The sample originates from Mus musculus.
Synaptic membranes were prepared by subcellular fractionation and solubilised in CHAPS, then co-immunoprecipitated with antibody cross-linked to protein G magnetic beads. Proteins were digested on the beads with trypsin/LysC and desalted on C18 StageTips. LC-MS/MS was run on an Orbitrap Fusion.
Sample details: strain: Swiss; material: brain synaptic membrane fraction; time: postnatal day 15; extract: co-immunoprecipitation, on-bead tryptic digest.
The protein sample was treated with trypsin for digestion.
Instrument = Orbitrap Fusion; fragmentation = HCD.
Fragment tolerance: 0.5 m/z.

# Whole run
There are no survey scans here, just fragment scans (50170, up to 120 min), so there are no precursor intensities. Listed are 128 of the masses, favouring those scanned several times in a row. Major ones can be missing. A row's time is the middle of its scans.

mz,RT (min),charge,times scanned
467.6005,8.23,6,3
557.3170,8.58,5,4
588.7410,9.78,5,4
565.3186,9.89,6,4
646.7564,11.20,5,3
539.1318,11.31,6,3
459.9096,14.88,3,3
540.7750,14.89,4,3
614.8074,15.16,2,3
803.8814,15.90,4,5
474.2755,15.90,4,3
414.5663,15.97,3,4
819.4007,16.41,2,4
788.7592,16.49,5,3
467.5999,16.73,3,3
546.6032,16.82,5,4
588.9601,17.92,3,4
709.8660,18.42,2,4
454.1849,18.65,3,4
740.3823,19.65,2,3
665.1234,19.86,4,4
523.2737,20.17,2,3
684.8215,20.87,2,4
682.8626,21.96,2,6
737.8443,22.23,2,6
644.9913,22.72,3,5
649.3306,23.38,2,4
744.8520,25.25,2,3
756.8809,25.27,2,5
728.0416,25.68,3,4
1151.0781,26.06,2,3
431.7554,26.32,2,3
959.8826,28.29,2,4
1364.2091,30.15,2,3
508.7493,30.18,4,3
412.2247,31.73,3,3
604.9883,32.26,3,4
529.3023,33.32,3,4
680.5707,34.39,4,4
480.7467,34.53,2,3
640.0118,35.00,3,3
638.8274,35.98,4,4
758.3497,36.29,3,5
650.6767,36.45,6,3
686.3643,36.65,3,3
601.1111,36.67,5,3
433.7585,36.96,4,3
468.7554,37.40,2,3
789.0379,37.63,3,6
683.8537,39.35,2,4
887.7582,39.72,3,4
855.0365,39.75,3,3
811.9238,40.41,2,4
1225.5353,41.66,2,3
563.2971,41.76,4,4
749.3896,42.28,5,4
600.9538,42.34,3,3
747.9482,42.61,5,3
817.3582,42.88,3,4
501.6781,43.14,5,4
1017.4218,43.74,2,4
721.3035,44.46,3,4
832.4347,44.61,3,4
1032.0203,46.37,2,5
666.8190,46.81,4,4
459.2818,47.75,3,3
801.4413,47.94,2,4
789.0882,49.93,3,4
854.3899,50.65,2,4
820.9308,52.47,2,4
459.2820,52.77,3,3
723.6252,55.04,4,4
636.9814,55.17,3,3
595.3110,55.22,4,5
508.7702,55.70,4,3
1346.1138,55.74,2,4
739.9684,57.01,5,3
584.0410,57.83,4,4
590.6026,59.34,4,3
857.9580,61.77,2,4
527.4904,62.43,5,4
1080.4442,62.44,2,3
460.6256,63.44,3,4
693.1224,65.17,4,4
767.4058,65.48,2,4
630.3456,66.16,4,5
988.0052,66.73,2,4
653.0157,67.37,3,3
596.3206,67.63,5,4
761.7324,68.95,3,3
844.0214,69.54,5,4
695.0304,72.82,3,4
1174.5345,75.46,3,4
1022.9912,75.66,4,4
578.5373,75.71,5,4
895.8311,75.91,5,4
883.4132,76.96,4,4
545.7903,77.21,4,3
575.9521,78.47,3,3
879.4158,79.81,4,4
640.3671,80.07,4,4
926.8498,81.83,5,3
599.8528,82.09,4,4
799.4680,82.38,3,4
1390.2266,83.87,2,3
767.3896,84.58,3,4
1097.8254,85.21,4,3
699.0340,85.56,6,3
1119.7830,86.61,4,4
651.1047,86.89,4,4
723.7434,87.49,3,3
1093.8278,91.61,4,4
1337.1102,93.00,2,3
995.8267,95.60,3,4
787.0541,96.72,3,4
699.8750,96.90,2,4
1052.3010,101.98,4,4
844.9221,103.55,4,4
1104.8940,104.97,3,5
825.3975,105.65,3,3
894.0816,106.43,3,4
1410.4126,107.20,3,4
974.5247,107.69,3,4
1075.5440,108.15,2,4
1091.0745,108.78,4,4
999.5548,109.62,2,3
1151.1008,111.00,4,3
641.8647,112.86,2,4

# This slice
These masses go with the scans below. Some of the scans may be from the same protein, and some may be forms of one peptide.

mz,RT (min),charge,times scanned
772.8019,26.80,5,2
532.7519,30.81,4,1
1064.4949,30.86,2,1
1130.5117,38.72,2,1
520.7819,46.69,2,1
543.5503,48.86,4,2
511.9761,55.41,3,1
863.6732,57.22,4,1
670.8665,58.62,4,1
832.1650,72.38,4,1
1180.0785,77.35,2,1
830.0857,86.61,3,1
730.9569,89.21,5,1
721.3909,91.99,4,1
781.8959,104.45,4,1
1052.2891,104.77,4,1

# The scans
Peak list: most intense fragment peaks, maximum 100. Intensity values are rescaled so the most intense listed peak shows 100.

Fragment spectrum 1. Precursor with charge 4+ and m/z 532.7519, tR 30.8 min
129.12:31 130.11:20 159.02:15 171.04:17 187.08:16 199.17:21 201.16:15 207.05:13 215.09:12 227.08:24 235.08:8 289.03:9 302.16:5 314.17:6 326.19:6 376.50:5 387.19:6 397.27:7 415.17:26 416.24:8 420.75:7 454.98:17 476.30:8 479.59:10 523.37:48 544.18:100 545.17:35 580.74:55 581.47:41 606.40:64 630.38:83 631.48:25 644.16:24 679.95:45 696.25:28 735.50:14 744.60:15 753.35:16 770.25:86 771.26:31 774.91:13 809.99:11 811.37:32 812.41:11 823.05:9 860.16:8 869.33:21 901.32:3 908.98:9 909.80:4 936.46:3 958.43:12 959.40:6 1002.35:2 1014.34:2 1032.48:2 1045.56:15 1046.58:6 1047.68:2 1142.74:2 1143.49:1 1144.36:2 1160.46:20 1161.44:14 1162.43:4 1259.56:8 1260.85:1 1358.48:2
First choice: REEEPEVVDSFDTERYK (very strong, 99%)
Source protein: Large ribosomal subunit protein mL55 (Mrpl55, Q9CZ83)
Assignments: a1 or y1-H2O (129.12), a3 (387.19), b3 (415.17), b3 M+1 (416.24), y10+++ (420.75), y7++ (479.59), y8++ (523.37), b4 (544.18), b4 M+1 (545.17), y9++ (580.74), y10++ (630.38), y11++ (679.95), y5 (696.25), y12-H2O++ (735.50), y12++ (744.60), b6 (770.25), b6 M+1 (771.26), y6 (811.37), y6 M+1 (812.41), b14-H2O++ (823.05), b7 (869.33), y7 (958.43), y7 M+1 (959.40), y8 (1045.56), y8 M+1 (1046.58), y9 (1160.46), y9 M+1 (1161.44), y10 (1259.56), y11 (1358.48)

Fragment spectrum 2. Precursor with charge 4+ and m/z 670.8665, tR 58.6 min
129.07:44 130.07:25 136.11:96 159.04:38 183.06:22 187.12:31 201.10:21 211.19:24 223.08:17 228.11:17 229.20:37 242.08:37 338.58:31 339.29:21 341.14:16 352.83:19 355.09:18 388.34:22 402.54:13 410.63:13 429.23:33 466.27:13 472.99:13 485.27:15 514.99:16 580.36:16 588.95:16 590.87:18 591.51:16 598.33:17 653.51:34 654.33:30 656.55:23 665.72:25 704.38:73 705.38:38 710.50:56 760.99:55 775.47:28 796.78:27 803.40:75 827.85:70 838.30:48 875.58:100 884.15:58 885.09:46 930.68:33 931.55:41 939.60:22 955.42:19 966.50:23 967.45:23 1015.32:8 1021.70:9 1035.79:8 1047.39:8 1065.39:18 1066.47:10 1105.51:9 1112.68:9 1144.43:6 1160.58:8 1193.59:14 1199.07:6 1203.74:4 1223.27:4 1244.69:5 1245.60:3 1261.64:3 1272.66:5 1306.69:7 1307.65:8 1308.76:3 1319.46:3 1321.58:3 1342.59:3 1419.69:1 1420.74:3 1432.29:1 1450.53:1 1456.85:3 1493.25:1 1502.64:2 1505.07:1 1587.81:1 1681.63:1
First choice: YSIRALVQNDTLLQVKGTGANGSFK (very strong, 99%)
Source protein: H1.10 linker histone (H1f10, A0A991ENW0)
Assignments: y1-H2O (129.07), imm(Y) (136.11), a2 (223.08), b6++ (352.83), b7++ (402.54), b8++ (466.27), b5 (591.51), b6 (704.38), b6 M+1 (705.38), y14++ (710.50), y15++ (760.99), a7 (775.47), b23+++ (796.78), b7 (803.40), y9 (838.30), y17++ (875.58), b8 (931.55), y18++ (939.60), y10 (966.50), y11-H2O (1047.39), y11 or b20++ (1065.39), b10 (1160.58), y12 (1193.59), b11-NH3 (1244.69), b11-NH3 M+1 (1245.60), b11 (1261.64), y13 (1306.69), y14 (1419.69)

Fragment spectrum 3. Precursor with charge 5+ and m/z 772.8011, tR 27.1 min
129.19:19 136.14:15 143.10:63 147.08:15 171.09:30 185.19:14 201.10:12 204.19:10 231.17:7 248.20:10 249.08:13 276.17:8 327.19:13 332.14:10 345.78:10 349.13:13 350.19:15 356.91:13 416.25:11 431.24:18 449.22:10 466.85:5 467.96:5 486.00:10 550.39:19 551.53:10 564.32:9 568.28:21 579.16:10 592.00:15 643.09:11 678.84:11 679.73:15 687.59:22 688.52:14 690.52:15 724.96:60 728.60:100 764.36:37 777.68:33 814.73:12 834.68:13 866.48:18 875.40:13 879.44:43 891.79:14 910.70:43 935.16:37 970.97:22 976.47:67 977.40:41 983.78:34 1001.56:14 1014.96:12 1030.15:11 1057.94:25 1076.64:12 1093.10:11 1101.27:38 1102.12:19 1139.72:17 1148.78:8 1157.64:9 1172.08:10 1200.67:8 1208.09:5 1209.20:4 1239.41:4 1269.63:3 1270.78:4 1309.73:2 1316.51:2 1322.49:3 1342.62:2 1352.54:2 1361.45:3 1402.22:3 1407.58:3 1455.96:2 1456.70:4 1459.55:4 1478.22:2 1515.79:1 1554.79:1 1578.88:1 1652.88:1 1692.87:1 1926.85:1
First choice: none found

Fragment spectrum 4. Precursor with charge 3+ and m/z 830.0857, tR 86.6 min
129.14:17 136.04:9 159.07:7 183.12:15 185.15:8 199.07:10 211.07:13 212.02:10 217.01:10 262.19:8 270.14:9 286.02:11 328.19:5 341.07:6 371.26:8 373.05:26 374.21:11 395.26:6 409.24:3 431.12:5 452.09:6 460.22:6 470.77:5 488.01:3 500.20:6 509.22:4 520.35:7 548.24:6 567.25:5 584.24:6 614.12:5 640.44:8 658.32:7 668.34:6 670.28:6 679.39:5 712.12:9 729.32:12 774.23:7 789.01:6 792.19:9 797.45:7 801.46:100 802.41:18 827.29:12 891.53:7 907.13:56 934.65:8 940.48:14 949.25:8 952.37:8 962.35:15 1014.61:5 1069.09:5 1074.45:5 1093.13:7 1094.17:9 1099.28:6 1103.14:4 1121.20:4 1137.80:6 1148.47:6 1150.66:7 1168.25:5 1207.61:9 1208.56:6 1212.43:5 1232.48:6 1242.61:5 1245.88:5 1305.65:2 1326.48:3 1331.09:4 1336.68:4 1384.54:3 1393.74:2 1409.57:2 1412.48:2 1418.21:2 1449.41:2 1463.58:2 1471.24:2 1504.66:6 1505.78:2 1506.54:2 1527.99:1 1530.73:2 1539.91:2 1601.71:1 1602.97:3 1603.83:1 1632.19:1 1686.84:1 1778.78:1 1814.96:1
First choice: DTSPFQPNPPAEGPIIDVLEHSK (very strong, 99%)
Source protein: MKIAA1702 protein (Zfp451, Q80TA4)
Assignments: y1-H2O (129.14), b2-H2O (199.07), b2 (217.01), b3-H2O (286.02), y3 (371.26), a4 (373.05), y8++ (470.77), y4 (500.20), b5 (548.24), b6-H2O (658.32), y6 (712.12), y20+++ (729.32), y15++ (801.46), y7 (827.29), y17++ (907.13), y8 (940.48), y18-H2O++ or y18-NH3++ (962.35), y20++ (1093.13), y10 (1150.66), y11 (1207.61), y11 M+1 (1208.56), y12 (1336.68), y14 (1504.66), y14 M+1 (1505.78), y15 (1601.71)

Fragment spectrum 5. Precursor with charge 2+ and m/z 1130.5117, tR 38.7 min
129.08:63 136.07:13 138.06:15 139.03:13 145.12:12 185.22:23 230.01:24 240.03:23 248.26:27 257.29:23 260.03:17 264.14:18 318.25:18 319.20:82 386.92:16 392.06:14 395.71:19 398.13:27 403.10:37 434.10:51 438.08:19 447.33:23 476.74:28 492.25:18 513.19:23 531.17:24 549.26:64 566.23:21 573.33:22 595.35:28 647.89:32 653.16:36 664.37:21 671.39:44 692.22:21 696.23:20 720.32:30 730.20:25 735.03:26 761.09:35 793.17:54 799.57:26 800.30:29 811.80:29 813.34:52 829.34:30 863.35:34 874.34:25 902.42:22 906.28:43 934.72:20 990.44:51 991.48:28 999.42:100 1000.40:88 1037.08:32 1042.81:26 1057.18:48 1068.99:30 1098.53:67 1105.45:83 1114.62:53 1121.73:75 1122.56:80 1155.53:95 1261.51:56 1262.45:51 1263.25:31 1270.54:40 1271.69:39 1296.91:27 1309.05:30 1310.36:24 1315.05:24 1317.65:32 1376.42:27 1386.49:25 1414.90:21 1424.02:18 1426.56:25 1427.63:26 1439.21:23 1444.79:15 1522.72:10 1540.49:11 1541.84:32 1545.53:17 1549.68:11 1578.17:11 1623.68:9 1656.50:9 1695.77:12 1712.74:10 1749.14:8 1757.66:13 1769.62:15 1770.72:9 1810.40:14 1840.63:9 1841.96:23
First choice: KQYANDNGVDGVWTYDDATK (very strong, 99%)
Source protein: Immunoglobulin G-binding protein G (spg, P06654, Streptococcus sp.), a common contaminant
Assignments: y1-H2O (129.08), imm(Y) (136.07), b2-NH3 (240.03), y2 (248.26), b2 (257.29), y3 (319.20), a3 (392.06), b3-NH3 (403.10), y4 (434.10), y5-H2O (531.17), y5 (549.26), a6 (692.22), b6 (720.32), y7 (813.34), a8 (863.35), b8-NH3 (874.34), b9 (990.44), b9 M+1 (991.48), y8 (999.42), y9 (1098.53), b10 (1105.45), p-H2O++ (1121.73), y10 (1155.53), b12 (1261.51), b12 M+1 (1262.45), y11 (1270.54), y11 M+1 (1271.69), y13 (1426.56), y13 M+1 (1427.63), y16 (1769.62), y16 M+1 (1770.72)

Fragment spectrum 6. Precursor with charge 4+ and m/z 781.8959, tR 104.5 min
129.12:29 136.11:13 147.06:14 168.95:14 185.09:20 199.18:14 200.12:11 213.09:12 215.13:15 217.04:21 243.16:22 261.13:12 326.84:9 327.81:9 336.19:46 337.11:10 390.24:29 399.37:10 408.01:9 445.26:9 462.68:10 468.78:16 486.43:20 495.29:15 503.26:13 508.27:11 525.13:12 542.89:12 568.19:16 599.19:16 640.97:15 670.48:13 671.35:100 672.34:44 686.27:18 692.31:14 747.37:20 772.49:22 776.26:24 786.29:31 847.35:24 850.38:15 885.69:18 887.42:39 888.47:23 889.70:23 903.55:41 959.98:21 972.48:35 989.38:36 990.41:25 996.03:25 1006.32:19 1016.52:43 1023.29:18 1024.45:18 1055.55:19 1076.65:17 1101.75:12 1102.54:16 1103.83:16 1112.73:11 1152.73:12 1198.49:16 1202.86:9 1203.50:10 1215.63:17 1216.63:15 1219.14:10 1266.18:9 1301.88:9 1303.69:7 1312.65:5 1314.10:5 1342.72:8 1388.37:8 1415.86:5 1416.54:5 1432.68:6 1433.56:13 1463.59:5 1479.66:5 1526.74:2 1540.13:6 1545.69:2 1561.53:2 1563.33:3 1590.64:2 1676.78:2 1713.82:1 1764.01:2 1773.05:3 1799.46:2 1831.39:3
First choice: QTFERLVDIICDKMSESLETDPAITAAK (very strong, 99%)
Source protein: Ras-related protein Rab-3C (Rab3c, P62823)
Assignments: y1-H2O (129.12), y1 (147.06), b2-NH3 (213.09), y7++ (336.19), y4 (390.24), b8++ (495.29), y5 (503.26), y7 (671.35), y7 M+1 (672.34), a6 (747.37), y8 (786.29), b14++ (847.35), y9 (887.42), y9 M+1 (888.47), y17++ (903.55), b8-NH3 (972.48), b8 (989.38), b8 M+1 (990.41), y10 (1016.52), b9 (1102.54), b10 (1215.63), y12 (1216.63), b12-NH3 (1416.54), y14 (1432.68), b12 (1433.56)

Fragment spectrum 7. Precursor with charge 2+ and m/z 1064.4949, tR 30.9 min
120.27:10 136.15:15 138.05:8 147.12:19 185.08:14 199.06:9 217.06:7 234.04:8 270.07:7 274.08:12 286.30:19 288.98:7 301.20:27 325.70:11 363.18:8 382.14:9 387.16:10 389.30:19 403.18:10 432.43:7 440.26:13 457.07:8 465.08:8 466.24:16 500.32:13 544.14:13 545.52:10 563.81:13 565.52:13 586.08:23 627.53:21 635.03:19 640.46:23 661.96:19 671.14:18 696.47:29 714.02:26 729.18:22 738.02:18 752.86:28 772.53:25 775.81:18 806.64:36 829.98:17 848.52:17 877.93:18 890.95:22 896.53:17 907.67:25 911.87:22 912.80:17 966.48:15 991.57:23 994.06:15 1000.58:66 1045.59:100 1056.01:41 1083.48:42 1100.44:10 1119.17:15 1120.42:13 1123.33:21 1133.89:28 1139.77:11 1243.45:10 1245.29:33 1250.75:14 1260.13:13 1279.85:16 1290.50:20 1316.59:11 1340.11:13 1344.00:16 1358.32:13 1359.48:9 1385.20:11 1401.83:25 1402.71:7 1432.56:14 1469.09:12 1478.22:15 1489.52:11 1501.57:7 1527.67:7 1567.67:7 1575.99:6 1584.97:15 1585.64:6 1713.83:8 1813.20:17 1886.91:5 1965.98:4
The same neutral mass as scan 1, at another charge and at about the same time. The peaks in common include that scan's b4, y5 and y8.
First choice: REEEPEVVDSFDTERYK (very strong, 99%)
Source protein: Large ribosomal subunit protein mL55 (Mrpl55, Q9CZ83)
Assignments: imm(F) (120.27), imm(Y) (136.15), y1 (147.12), b2 (286.30), a3 (387.16), y3 (466.24), b4 (544.14), b10++ (586.08), y5 (696.47), y8 (1045.59), b9 (1083.48), b12 (1432.56), y13-NH3 (1567.67), y13 (1584.97), y14 (1713.83)

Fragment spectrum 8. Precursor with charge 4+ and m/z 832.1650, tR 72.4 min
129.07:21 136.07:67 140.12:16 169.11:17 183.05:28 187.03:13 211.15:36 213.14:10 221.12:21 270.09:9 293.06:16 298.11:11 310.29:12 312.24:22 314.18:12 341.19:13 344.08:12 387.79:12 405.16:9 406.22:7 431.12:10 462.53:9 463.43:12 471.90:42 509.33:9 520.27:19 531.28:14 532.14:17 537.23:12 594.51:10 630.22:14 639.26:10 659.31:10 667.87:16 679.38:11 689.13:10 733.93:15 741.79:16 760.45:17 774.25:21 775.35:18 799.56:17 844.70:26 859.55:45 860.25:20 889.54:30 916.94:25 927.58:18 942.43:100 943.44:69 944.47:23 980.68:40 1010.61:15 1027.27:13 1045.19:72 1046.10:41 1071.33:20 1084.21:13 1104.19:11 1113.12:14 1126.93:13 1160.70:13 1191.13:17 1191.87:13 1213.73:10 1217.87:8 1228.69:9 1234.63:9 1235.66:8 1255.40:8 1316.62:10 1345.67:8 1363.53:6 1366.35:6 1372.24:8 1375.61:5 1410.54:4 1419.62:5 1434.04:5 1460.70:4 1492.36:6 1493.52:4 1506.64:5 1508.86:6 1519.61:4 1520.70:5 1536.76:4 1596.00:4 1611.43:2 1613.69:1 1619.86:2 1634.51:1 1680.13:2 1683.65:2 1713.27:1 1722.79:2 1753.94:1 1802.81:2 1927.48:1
First choice: VDELKAAYDREESPNLEEYEPNTVASLLK isolated at M+3 (strong, 95%)
Source protein: RalA-binding protein 1 (Ralbp1, Q62172)
Assignments: y1-H2O (129.07), imm(Y) (136.07), a2 or y3++ (187.03), b5++ (293.06), b3 (344.08), y9++ (471.90), y5 (531.28), y6 (630.22), b6-NH3 (639.26), b15++ (859.55), y15++ or y22-H2O+++ (860.25), y9 (942.43), y9 M+1 (943.44), b17++ (980.68), b18++ (1045.19), b19++ (1126.93), b20++ (1191.13), y11 (1234.63), y11 M+1 (1235.66), y12-H2O (1345.67), y12 (1363.53), b12 (1419.62), y25++ (1434.04), b13 (1506.64)

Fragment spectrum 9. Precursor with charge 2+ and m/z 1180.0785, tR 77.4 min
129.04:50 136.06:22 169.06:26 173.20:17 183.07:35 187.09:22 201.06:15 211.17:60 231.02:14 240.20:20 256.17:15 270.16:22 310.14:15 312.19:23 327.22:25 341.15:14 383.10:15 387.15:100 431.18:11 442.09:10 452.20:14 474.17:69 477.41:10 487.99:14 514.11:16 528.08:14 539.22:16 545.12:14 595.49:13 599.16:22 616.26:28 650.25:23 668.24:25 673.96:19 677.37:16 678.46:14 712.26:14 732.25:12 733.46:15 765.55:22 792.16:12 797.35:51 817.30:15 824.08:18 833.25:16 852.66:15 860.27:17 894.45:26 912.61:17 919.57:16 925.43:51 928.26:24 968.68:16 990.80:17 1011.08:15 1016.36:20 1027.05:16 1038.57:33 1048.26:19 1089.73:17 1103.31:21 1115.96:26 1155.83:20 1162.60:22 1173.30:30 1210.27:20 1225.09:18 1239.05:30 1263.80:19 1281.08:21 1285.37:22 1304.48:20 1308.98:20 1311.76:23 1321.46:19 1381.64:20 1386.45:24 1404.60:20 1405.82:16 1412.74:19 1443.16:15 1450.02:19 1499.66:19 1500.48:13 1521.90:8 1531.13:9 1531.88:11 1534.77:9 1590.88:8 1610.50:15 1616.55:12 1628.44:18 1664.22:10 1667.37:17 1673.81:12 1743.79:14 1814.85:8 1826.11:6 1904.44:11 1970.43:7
First choice: SDVENADESSSSILKPLISPAAE (very strong, 98%)
Source protein: Electrogenic sodium bicarbonate cotransporter 1 (Slc4a4, O88343)
Assignments: y2-H2O (201.06), y4 (387.15), b4 (431.18), y5 (474.17), b5-NH3 (528.08), b5 (545.12), b6-NH3 (599.16), b6 (616.26), y8 (797.35), b8 (860.27), y9 (925.43), b10-H2O (1016.36), y10 (1038.57), b11-H2O (1103.31), b13-NH3 (1304.48), b13 (1321.46), y14 (1412.74), y15 (1499.66), y15 M+1 (1500.48), y17 (1743.79), y18 (1814.85)

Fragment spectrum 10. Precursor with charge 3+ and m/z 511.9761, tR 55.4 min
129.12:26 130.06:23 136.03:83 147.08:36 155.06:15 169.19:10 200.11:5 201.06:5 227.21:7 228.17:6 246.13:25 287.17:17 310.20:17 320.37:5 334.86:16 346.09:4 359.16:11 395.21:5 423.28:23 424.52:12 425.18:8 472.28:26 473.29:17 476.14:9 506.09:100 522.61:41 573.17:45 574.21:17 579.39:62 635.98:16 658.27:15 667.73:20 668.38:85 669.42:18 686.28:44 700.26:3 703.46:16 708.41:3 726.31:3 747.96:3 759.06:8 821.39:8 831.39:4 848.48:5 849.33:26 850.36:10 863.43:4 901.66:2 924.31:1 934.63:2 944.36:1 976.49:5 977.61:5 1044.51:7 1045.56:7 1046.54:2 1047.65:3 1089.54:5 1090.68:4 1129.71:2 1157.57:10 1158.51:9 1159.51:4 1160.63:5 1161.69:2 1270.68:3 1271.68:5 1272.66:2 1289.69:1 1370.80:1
First choice: QAYARLYPVLLVK (very strong, 99%)
Source protein: Large ribosomal subunit protein mL55 (Mrpl55, Q9CZ83)
Assignments: y1-H2O (129.12), imm(Y) (136.03), y1 (147.08), b2 (200.11), y2 (246.13), y6++ (334.86), b3-NH3 (346.09), y3 (359.16), b7-NH3++ or b7-H2O++ (425.18), y4 (472.28), p-H2O+++ (506.09), b9-H2O++ (522.61), b5-NH3 (573.17), b5-NH3 M+1 (574.21), b10-H2O++ (579.39), b11-H2O++ (635.98), y11++ (667.73), y6 (668.38), y6 M+1 (669.42), y12++ or b6 (703.46), y7 (831.39), b7-H2O (848.48), b9-H2O (1044.51), b9-NH3 (1045.56), b9-NH3 M+1 (1046.54), b10-H2O (1157.57), b10-H2O M+1 (1158.51), b11-H2O (1270.68), b11-NH3 (1271.68), b11-NH3 M+1 (1272.66)

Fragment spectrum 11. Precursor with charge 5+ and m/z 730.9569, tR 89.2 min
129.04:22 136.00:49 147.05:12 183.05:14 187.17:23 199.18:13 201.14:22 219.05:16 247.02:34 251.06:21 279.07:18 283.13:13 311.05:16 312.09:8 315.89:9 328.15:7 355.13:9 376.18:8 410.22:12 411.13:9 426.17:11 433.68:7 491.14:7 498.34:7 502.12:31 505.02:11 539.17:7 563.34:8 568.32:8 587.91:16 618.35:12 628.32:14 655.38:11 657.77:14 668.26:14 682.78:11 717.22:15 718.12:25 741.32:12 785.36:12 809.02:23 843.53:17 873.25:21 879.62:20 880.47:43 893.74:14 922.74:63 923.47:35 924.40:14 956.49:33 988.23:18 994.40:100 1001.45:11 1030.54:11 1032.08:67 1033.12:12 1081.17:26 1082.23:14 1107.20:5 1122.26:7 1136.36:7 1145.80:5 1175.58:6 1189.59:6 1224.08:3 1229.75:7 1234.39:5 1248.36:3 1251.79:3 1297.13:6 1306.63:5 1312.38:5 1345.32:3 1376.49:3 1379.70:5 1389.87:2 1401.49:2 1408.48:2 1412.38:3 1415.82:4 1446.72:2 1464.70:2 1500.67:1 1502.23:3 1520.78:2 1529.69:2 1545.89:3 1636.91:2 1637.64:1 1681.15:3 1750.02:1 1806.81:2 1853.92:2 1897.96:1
First choice: MDYFLDVESAHRLLDVESAQRFFYSQGAQAR isolated at M+1 (very strong, 99%)
Source protein: Phosphatase and actin regulator 1 (Phactr1, Q2M3X8)
Assignments: imm(Y) (136.00), a2 (219.05), b2 (247.02), b4++ (279.07), y6++ (315.89), b3 (410.22), y5 (502.12), b4-H2O (539.17), y10++ (587.91), y7 (717.22), b6 (785.36), y14++ (809.02), y15++ (873.25), y8 (880.47), y16++ or y24+++ (922.74), y26+++ (994.40), y27+++ (1032.08), y28+++ (1081.17), b21-H2O++ (1229.75), b23-H2O++ (1376.49), b12 (1464.70), y13 (1529.69)

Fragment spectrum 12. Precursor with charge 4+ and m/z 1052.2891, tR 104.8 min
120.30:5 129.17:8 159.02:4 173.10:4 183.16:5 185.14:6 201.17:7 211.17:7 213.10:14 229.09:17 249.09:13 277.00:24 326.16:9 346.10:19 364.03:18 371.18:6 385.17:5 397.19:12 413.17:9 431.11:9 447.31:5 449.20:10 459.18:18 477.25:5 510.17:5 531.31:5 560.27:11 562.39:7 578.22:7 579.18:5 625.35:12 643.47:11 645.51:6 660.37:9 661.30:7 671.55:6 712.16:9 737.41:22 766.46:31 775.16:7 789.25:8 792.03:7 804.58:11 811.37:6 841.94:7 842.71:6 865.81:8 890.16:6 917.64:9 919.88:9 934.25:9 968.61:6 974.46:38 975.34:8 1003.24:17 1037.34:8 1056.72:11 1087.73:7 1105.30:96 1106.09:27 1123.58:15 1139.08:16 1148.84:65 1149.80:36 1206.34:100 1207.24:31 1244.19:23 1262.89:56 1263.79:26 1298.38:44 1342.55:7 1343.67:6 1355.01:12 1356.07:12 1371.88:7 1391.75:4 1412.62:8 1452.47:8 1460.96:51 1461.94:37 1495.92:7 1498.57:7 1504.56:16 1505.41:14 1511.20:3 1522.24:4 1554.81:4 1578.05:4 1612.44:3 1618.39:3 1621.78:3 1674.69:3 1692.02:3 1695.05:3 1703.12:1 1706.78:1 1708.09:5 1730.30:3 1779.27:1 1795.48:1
First choice: FESITTNGDSFSPDLALDSPGTDHFVIIAQLKEEVATLK (very strong, 99%)
Source protein: Protein FAM76A (Fam76a, Q922G2)
Assignments: y1-H2O (129.17), a2 (249.09), b2 (277.00), b3-H2O (346.10), b3 (364.03), b7++ (397.19), a4 (449.20), b4-H2O or y8++ (459.18), b4 (477.25), y5 (531.31), b5-H2O (560.27), b5 (578.22), y6 (660.37), y20+++ (737.41), y21+++ (766.46), y7 (789.25), y22+++ (804.58), y8 (917.64), y27+++ (974.46), y28+++ (1003.24), y19++ (1056.72), y20++ (1105.30), y21++ (1148.84), y22++ (1206.34), b24-H2O++ or y35+++ (1244.19), y23++ (1262.89), y24++ (1298.38), y25++ (1355.01), y26++ (1412.62), y27++ (1460.96), b14 (1498.57), y28++ (1504.56), y14 (1554.81), y29++ (1578.05), y30-H2O++ (1612.44)

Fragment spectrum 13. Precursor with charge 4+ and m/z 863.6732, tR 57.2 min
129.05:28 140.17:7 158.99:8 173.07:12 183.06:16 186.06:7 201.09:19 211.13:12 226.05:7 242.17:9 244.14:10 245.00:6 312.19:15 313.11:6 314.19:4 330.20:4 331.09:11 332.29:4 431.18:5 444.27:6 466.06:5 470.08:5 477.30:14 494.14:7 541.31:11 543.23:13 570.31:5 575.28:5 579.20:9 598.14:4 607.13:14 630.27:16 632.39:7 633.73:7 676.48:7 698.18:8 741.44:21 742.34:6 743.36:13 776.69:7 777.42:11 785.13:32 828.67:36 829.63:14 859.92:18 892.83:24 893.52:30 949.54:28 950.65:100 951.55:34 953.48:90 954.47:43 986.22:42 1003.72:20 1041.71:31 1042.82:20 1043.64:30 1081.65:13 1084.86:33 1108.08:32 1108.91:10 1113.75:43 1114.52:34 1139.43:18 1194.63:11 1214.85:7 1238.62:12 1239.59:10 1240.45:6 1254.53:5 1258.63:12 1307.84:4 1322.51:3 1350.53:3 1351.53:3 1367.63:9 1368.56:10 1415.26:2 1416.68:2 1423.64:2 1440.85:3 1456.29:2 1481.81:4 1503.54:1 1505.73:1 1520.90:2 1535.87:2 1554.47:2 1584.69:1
First choice: ISENYSDKSDVENADESSSSILKPLISPAAER (very strong, 99%)
Source protein: Electrogenic sodium bicarbonate cotransporter 1 (Slc4a4, O88343)
Assignments: a2 (173.07), b2-H2O (183.06), b2 (201.09), b3-H2O (312.19), b3 (330.20), b4 (444.27), y9++ (477.30), y10++ (541.31), y5 (543.23), b10++ (570.31), a5 (579.20), b5 (607.13), y6 (630.27), b13++ or y14++ (741.44), y7 (743.36), y15++ (785.13), y16++ (828.67), y17++ (892.83), y27+++ (949.54), y18++ (950.65), y9 (953.48), y9 M+1 (954.47), y19++ or b18++ (986.22), y28+++ (1003.72), y29+++ (1041.71), y10 (1081.65), y30+++ (1084.86), y31+++ (1113.75), b10 (1139.43), y11 (1194.63), y23++ (1214.85), b11 (1238.62), b11 M+1 (1239.59), y12 (1307.84), y25++ (1322.51), b12-NH3 (1350.53), b12-NH3 M+1 (1351.53), b12 (1367.63), y14 (1481.81)

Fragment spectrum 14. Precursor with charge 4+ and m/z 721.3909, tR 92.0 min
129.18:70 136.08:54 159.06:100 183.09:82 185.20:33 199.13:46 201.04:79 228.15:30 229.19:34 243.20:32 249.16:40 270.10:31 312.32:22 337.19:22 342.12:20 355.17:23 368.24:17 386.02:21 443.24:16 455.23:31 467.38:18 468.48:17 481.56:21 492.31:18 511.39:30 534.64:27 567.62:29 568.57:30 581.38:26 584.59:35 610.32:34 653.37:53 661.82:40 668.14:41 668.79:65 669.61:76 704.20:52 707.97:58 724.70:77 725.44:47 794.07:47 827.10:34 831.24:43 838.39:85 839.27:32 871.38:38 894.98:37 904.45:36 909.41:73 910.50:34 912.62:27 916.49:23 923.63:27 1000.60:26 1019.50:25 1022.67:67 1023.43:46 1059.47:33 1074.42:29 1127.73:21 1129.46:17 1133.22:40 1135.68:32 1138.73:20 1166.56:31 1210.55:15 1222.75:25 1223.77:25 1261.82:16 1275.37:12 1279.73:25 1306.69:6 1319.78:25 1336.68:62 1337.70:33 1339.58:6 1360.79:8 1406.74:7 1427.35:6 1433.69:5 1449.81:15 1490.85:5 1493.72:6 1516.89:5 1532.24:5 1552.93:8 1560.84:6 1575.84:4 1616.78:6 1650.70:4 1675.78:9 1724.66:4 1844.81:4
First choice: ISAPQER[Deamidated]LYSTWIGGSILASLDTFKK (weak, 50%); else ISAPQERLYSTWIGGSILASLDTFKK isolated at M+1 (very weak, 20%); else ISAPQ[Deamidated]ERLYSTWIGGSILASLDTFKK (very weak, 15%)
Source protein: Beta-centractin (Actr1b, Q8R5C5) (or a close relative)
Assignments, assuming the first: imm(Y) (136.08), imm(W) (159.06), b2-H2O (183.09), b2 (201.04), y8++ (455.23), y13++ (668.79), y14++ (725.44), b15++ (831.24), y7 (838.39), y7 M+1 (839.27), y23+++ (871.38), y24+++ (894.98), y8 (909.41), y8 M+1 (910.50), y17++ (912.62), y9 (1022.67), b9 (1059.47), b10-NH3 or y20++ (1129.46), y10 (1135.68), y11 or b23-NH3++ (1222.75), y12 (1279.73), y13 (1336.68), y13 M+1 (1337.70), b12 (1433.69), y14 (1449.81)

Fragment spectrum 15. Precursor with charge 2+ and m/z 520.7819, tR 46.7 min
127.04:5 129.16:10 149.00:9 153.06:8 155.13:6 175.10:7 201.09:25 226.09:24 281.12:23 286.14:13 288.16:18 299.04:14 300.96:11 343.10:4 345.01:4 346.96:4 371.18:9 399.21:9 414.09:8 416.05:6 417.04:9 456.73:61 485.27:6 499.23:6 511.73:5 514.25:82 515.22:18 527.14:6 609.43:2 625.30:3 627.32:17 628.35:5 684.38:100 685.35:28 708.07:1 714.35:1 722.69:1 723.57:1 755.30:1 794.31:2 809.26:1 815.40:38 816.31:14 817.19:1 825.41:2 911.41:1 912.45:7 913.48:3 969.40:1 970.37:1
First choice: AGPMGLPEIR (very strong, 99%)
Source protein: Phosphatase and actin regulator 1 (Phactr1, Q2M3X8)
Assignments: b2 (129.16), y1 (175.10), b3 (226.09), y2 (288.16), y3-H2O or y7-H2O++ (399.21), b5 (414.09), y3 (417.04), y8++ (456.73), y9++ (485.27), a6 (499.23), p-H2O++ (511.73), y4 (514.25), y4 M+1 (515.22), b6 (527.14), y5-H2O (609.43), y5 (627.32), y5 M+1 (628.35), y6 (684.38), y6 M+1 (685.35), y7 (815.40), y7 M+1 (816.31), y8 (912.45), y8 M+1 (913.48)

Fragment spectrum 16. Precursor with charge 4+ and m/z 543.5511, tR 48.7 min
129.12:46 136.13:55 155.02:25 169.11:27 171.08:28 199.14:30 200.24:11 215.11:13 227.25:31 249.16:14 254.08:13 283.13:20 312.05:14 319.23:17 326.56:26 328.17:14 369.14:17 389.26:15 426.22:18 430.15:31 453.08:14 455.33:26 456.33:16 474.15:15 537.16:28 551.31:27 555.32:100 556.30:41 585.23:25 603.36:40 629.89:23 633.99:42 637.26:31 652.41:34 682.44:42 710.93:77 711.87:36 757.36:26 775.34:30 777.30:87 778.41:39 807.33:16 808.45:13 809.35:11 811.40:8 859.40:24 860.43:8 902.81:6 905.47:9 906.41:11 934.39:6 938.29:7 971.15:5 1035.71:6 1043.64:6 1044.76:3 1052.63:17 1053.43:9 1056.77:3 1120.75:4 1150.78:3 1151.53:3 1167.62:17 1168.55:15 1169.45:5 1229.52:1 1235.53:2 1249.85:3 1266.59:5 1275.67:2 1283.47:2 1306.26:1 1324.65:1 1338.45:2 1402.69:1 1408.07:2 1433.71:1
First choice: KVVVEPVGPVDFQPETFRK (very strong, 99%)
Source protein: Large ribosomal subunit protein mL37 (Mrpl37, Q921S7)
Assignments: y1-H2O (129.12), b6++ (326.56), y6++ (389.26), b4 (426.22), b9++ or y7++ (453.08), y11+++ (455.33), y4 (551.31), b5 (555.32), b5 M+1 (556.30), y10++ or b12++ (633.99), b6 (652.41), y11++ (682.44), y12++ (710.93), y6 (777.30), y6 M+1 (778.41), b15++ (811.40), y7 or b9 (905.47), y8 (1052.63), y9 (1167.62), y9 M+1 (1168.55)

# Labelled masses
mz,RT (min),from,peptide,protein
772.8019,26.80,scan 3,unknown,-
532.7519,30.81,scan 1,REEEPEVVDSFDTERYK,Mrpl55
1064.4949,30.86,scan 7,REEEPEVVDSFDTERYK,Mrpl55
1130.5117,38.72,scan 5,KQYANDNGVDGVWTYDDATK,"spg of Streptococcus sp., a contaminant"
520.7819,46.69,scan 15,AGPMGLPEIR,Phactr1
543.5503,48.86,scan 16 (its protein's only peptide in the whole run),KVVVEPVGPVDFQPETFRK,Mrpl37 (rests on one peptide)
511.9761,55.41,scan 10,QAYARLYPVLLVK,Mrpl55
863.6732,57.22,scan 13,ISENYSDKSDVENADESSSSILKPLISPAAER,Slc4a4
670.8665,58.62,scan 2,YSIRALVQNDTLLQVKGTGANGSFK,H1f10
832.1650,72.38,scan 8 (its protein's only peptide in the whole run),VDELKAAYDREESPNLEEYEPNTVASLLK isolated at M+3,Ralbp1 (rests on one peptide)
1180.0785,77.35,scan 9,SDVENADESSSSILKPLISPAAE,Slc4a4
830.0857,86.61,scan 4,DTSPFQPNPPAEGPIIDVLEHSK,Zfp451
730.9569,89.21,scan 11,MDYFLDVESAHRLLDVESAQRFFYSQGAQAR isolated at M+1,Phactr1
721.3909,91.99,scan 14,ISAPQER[Deamidated]LYSTWIGGSILASLDTFKK (modification uncertain),Actr1b (or a close relative)
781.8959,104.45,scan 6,QTFERLVDIICDKMSESLETDPAITAAK,Rab3c
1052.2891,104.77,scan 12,FESITTNGDSFSPDLALDSPGTDHFVIIAQLKEEVATLK,Fam76a

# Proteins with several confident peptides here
- Scans 1, 7 and 10: 2 peptides of Large ribosomal subunit protein mL55 (Mrpl55, Q9CZ83). These scans cover residues 45-57 and 103-119 of its 127 residues.
- Scans 9 and 13: 2 peptides of Electrogenic sodium bicarbonate cotransporter 1 (Slc4a4, O88343). These scans cover residues 60-91 of its 1079 residues.
- Scans 11 and 15: 2 peptides of Phosphatase and actin regulator 1 (Phactr1, Q2M3X8). These scans cover residues 6-36 and 354-363 of its 580 residues.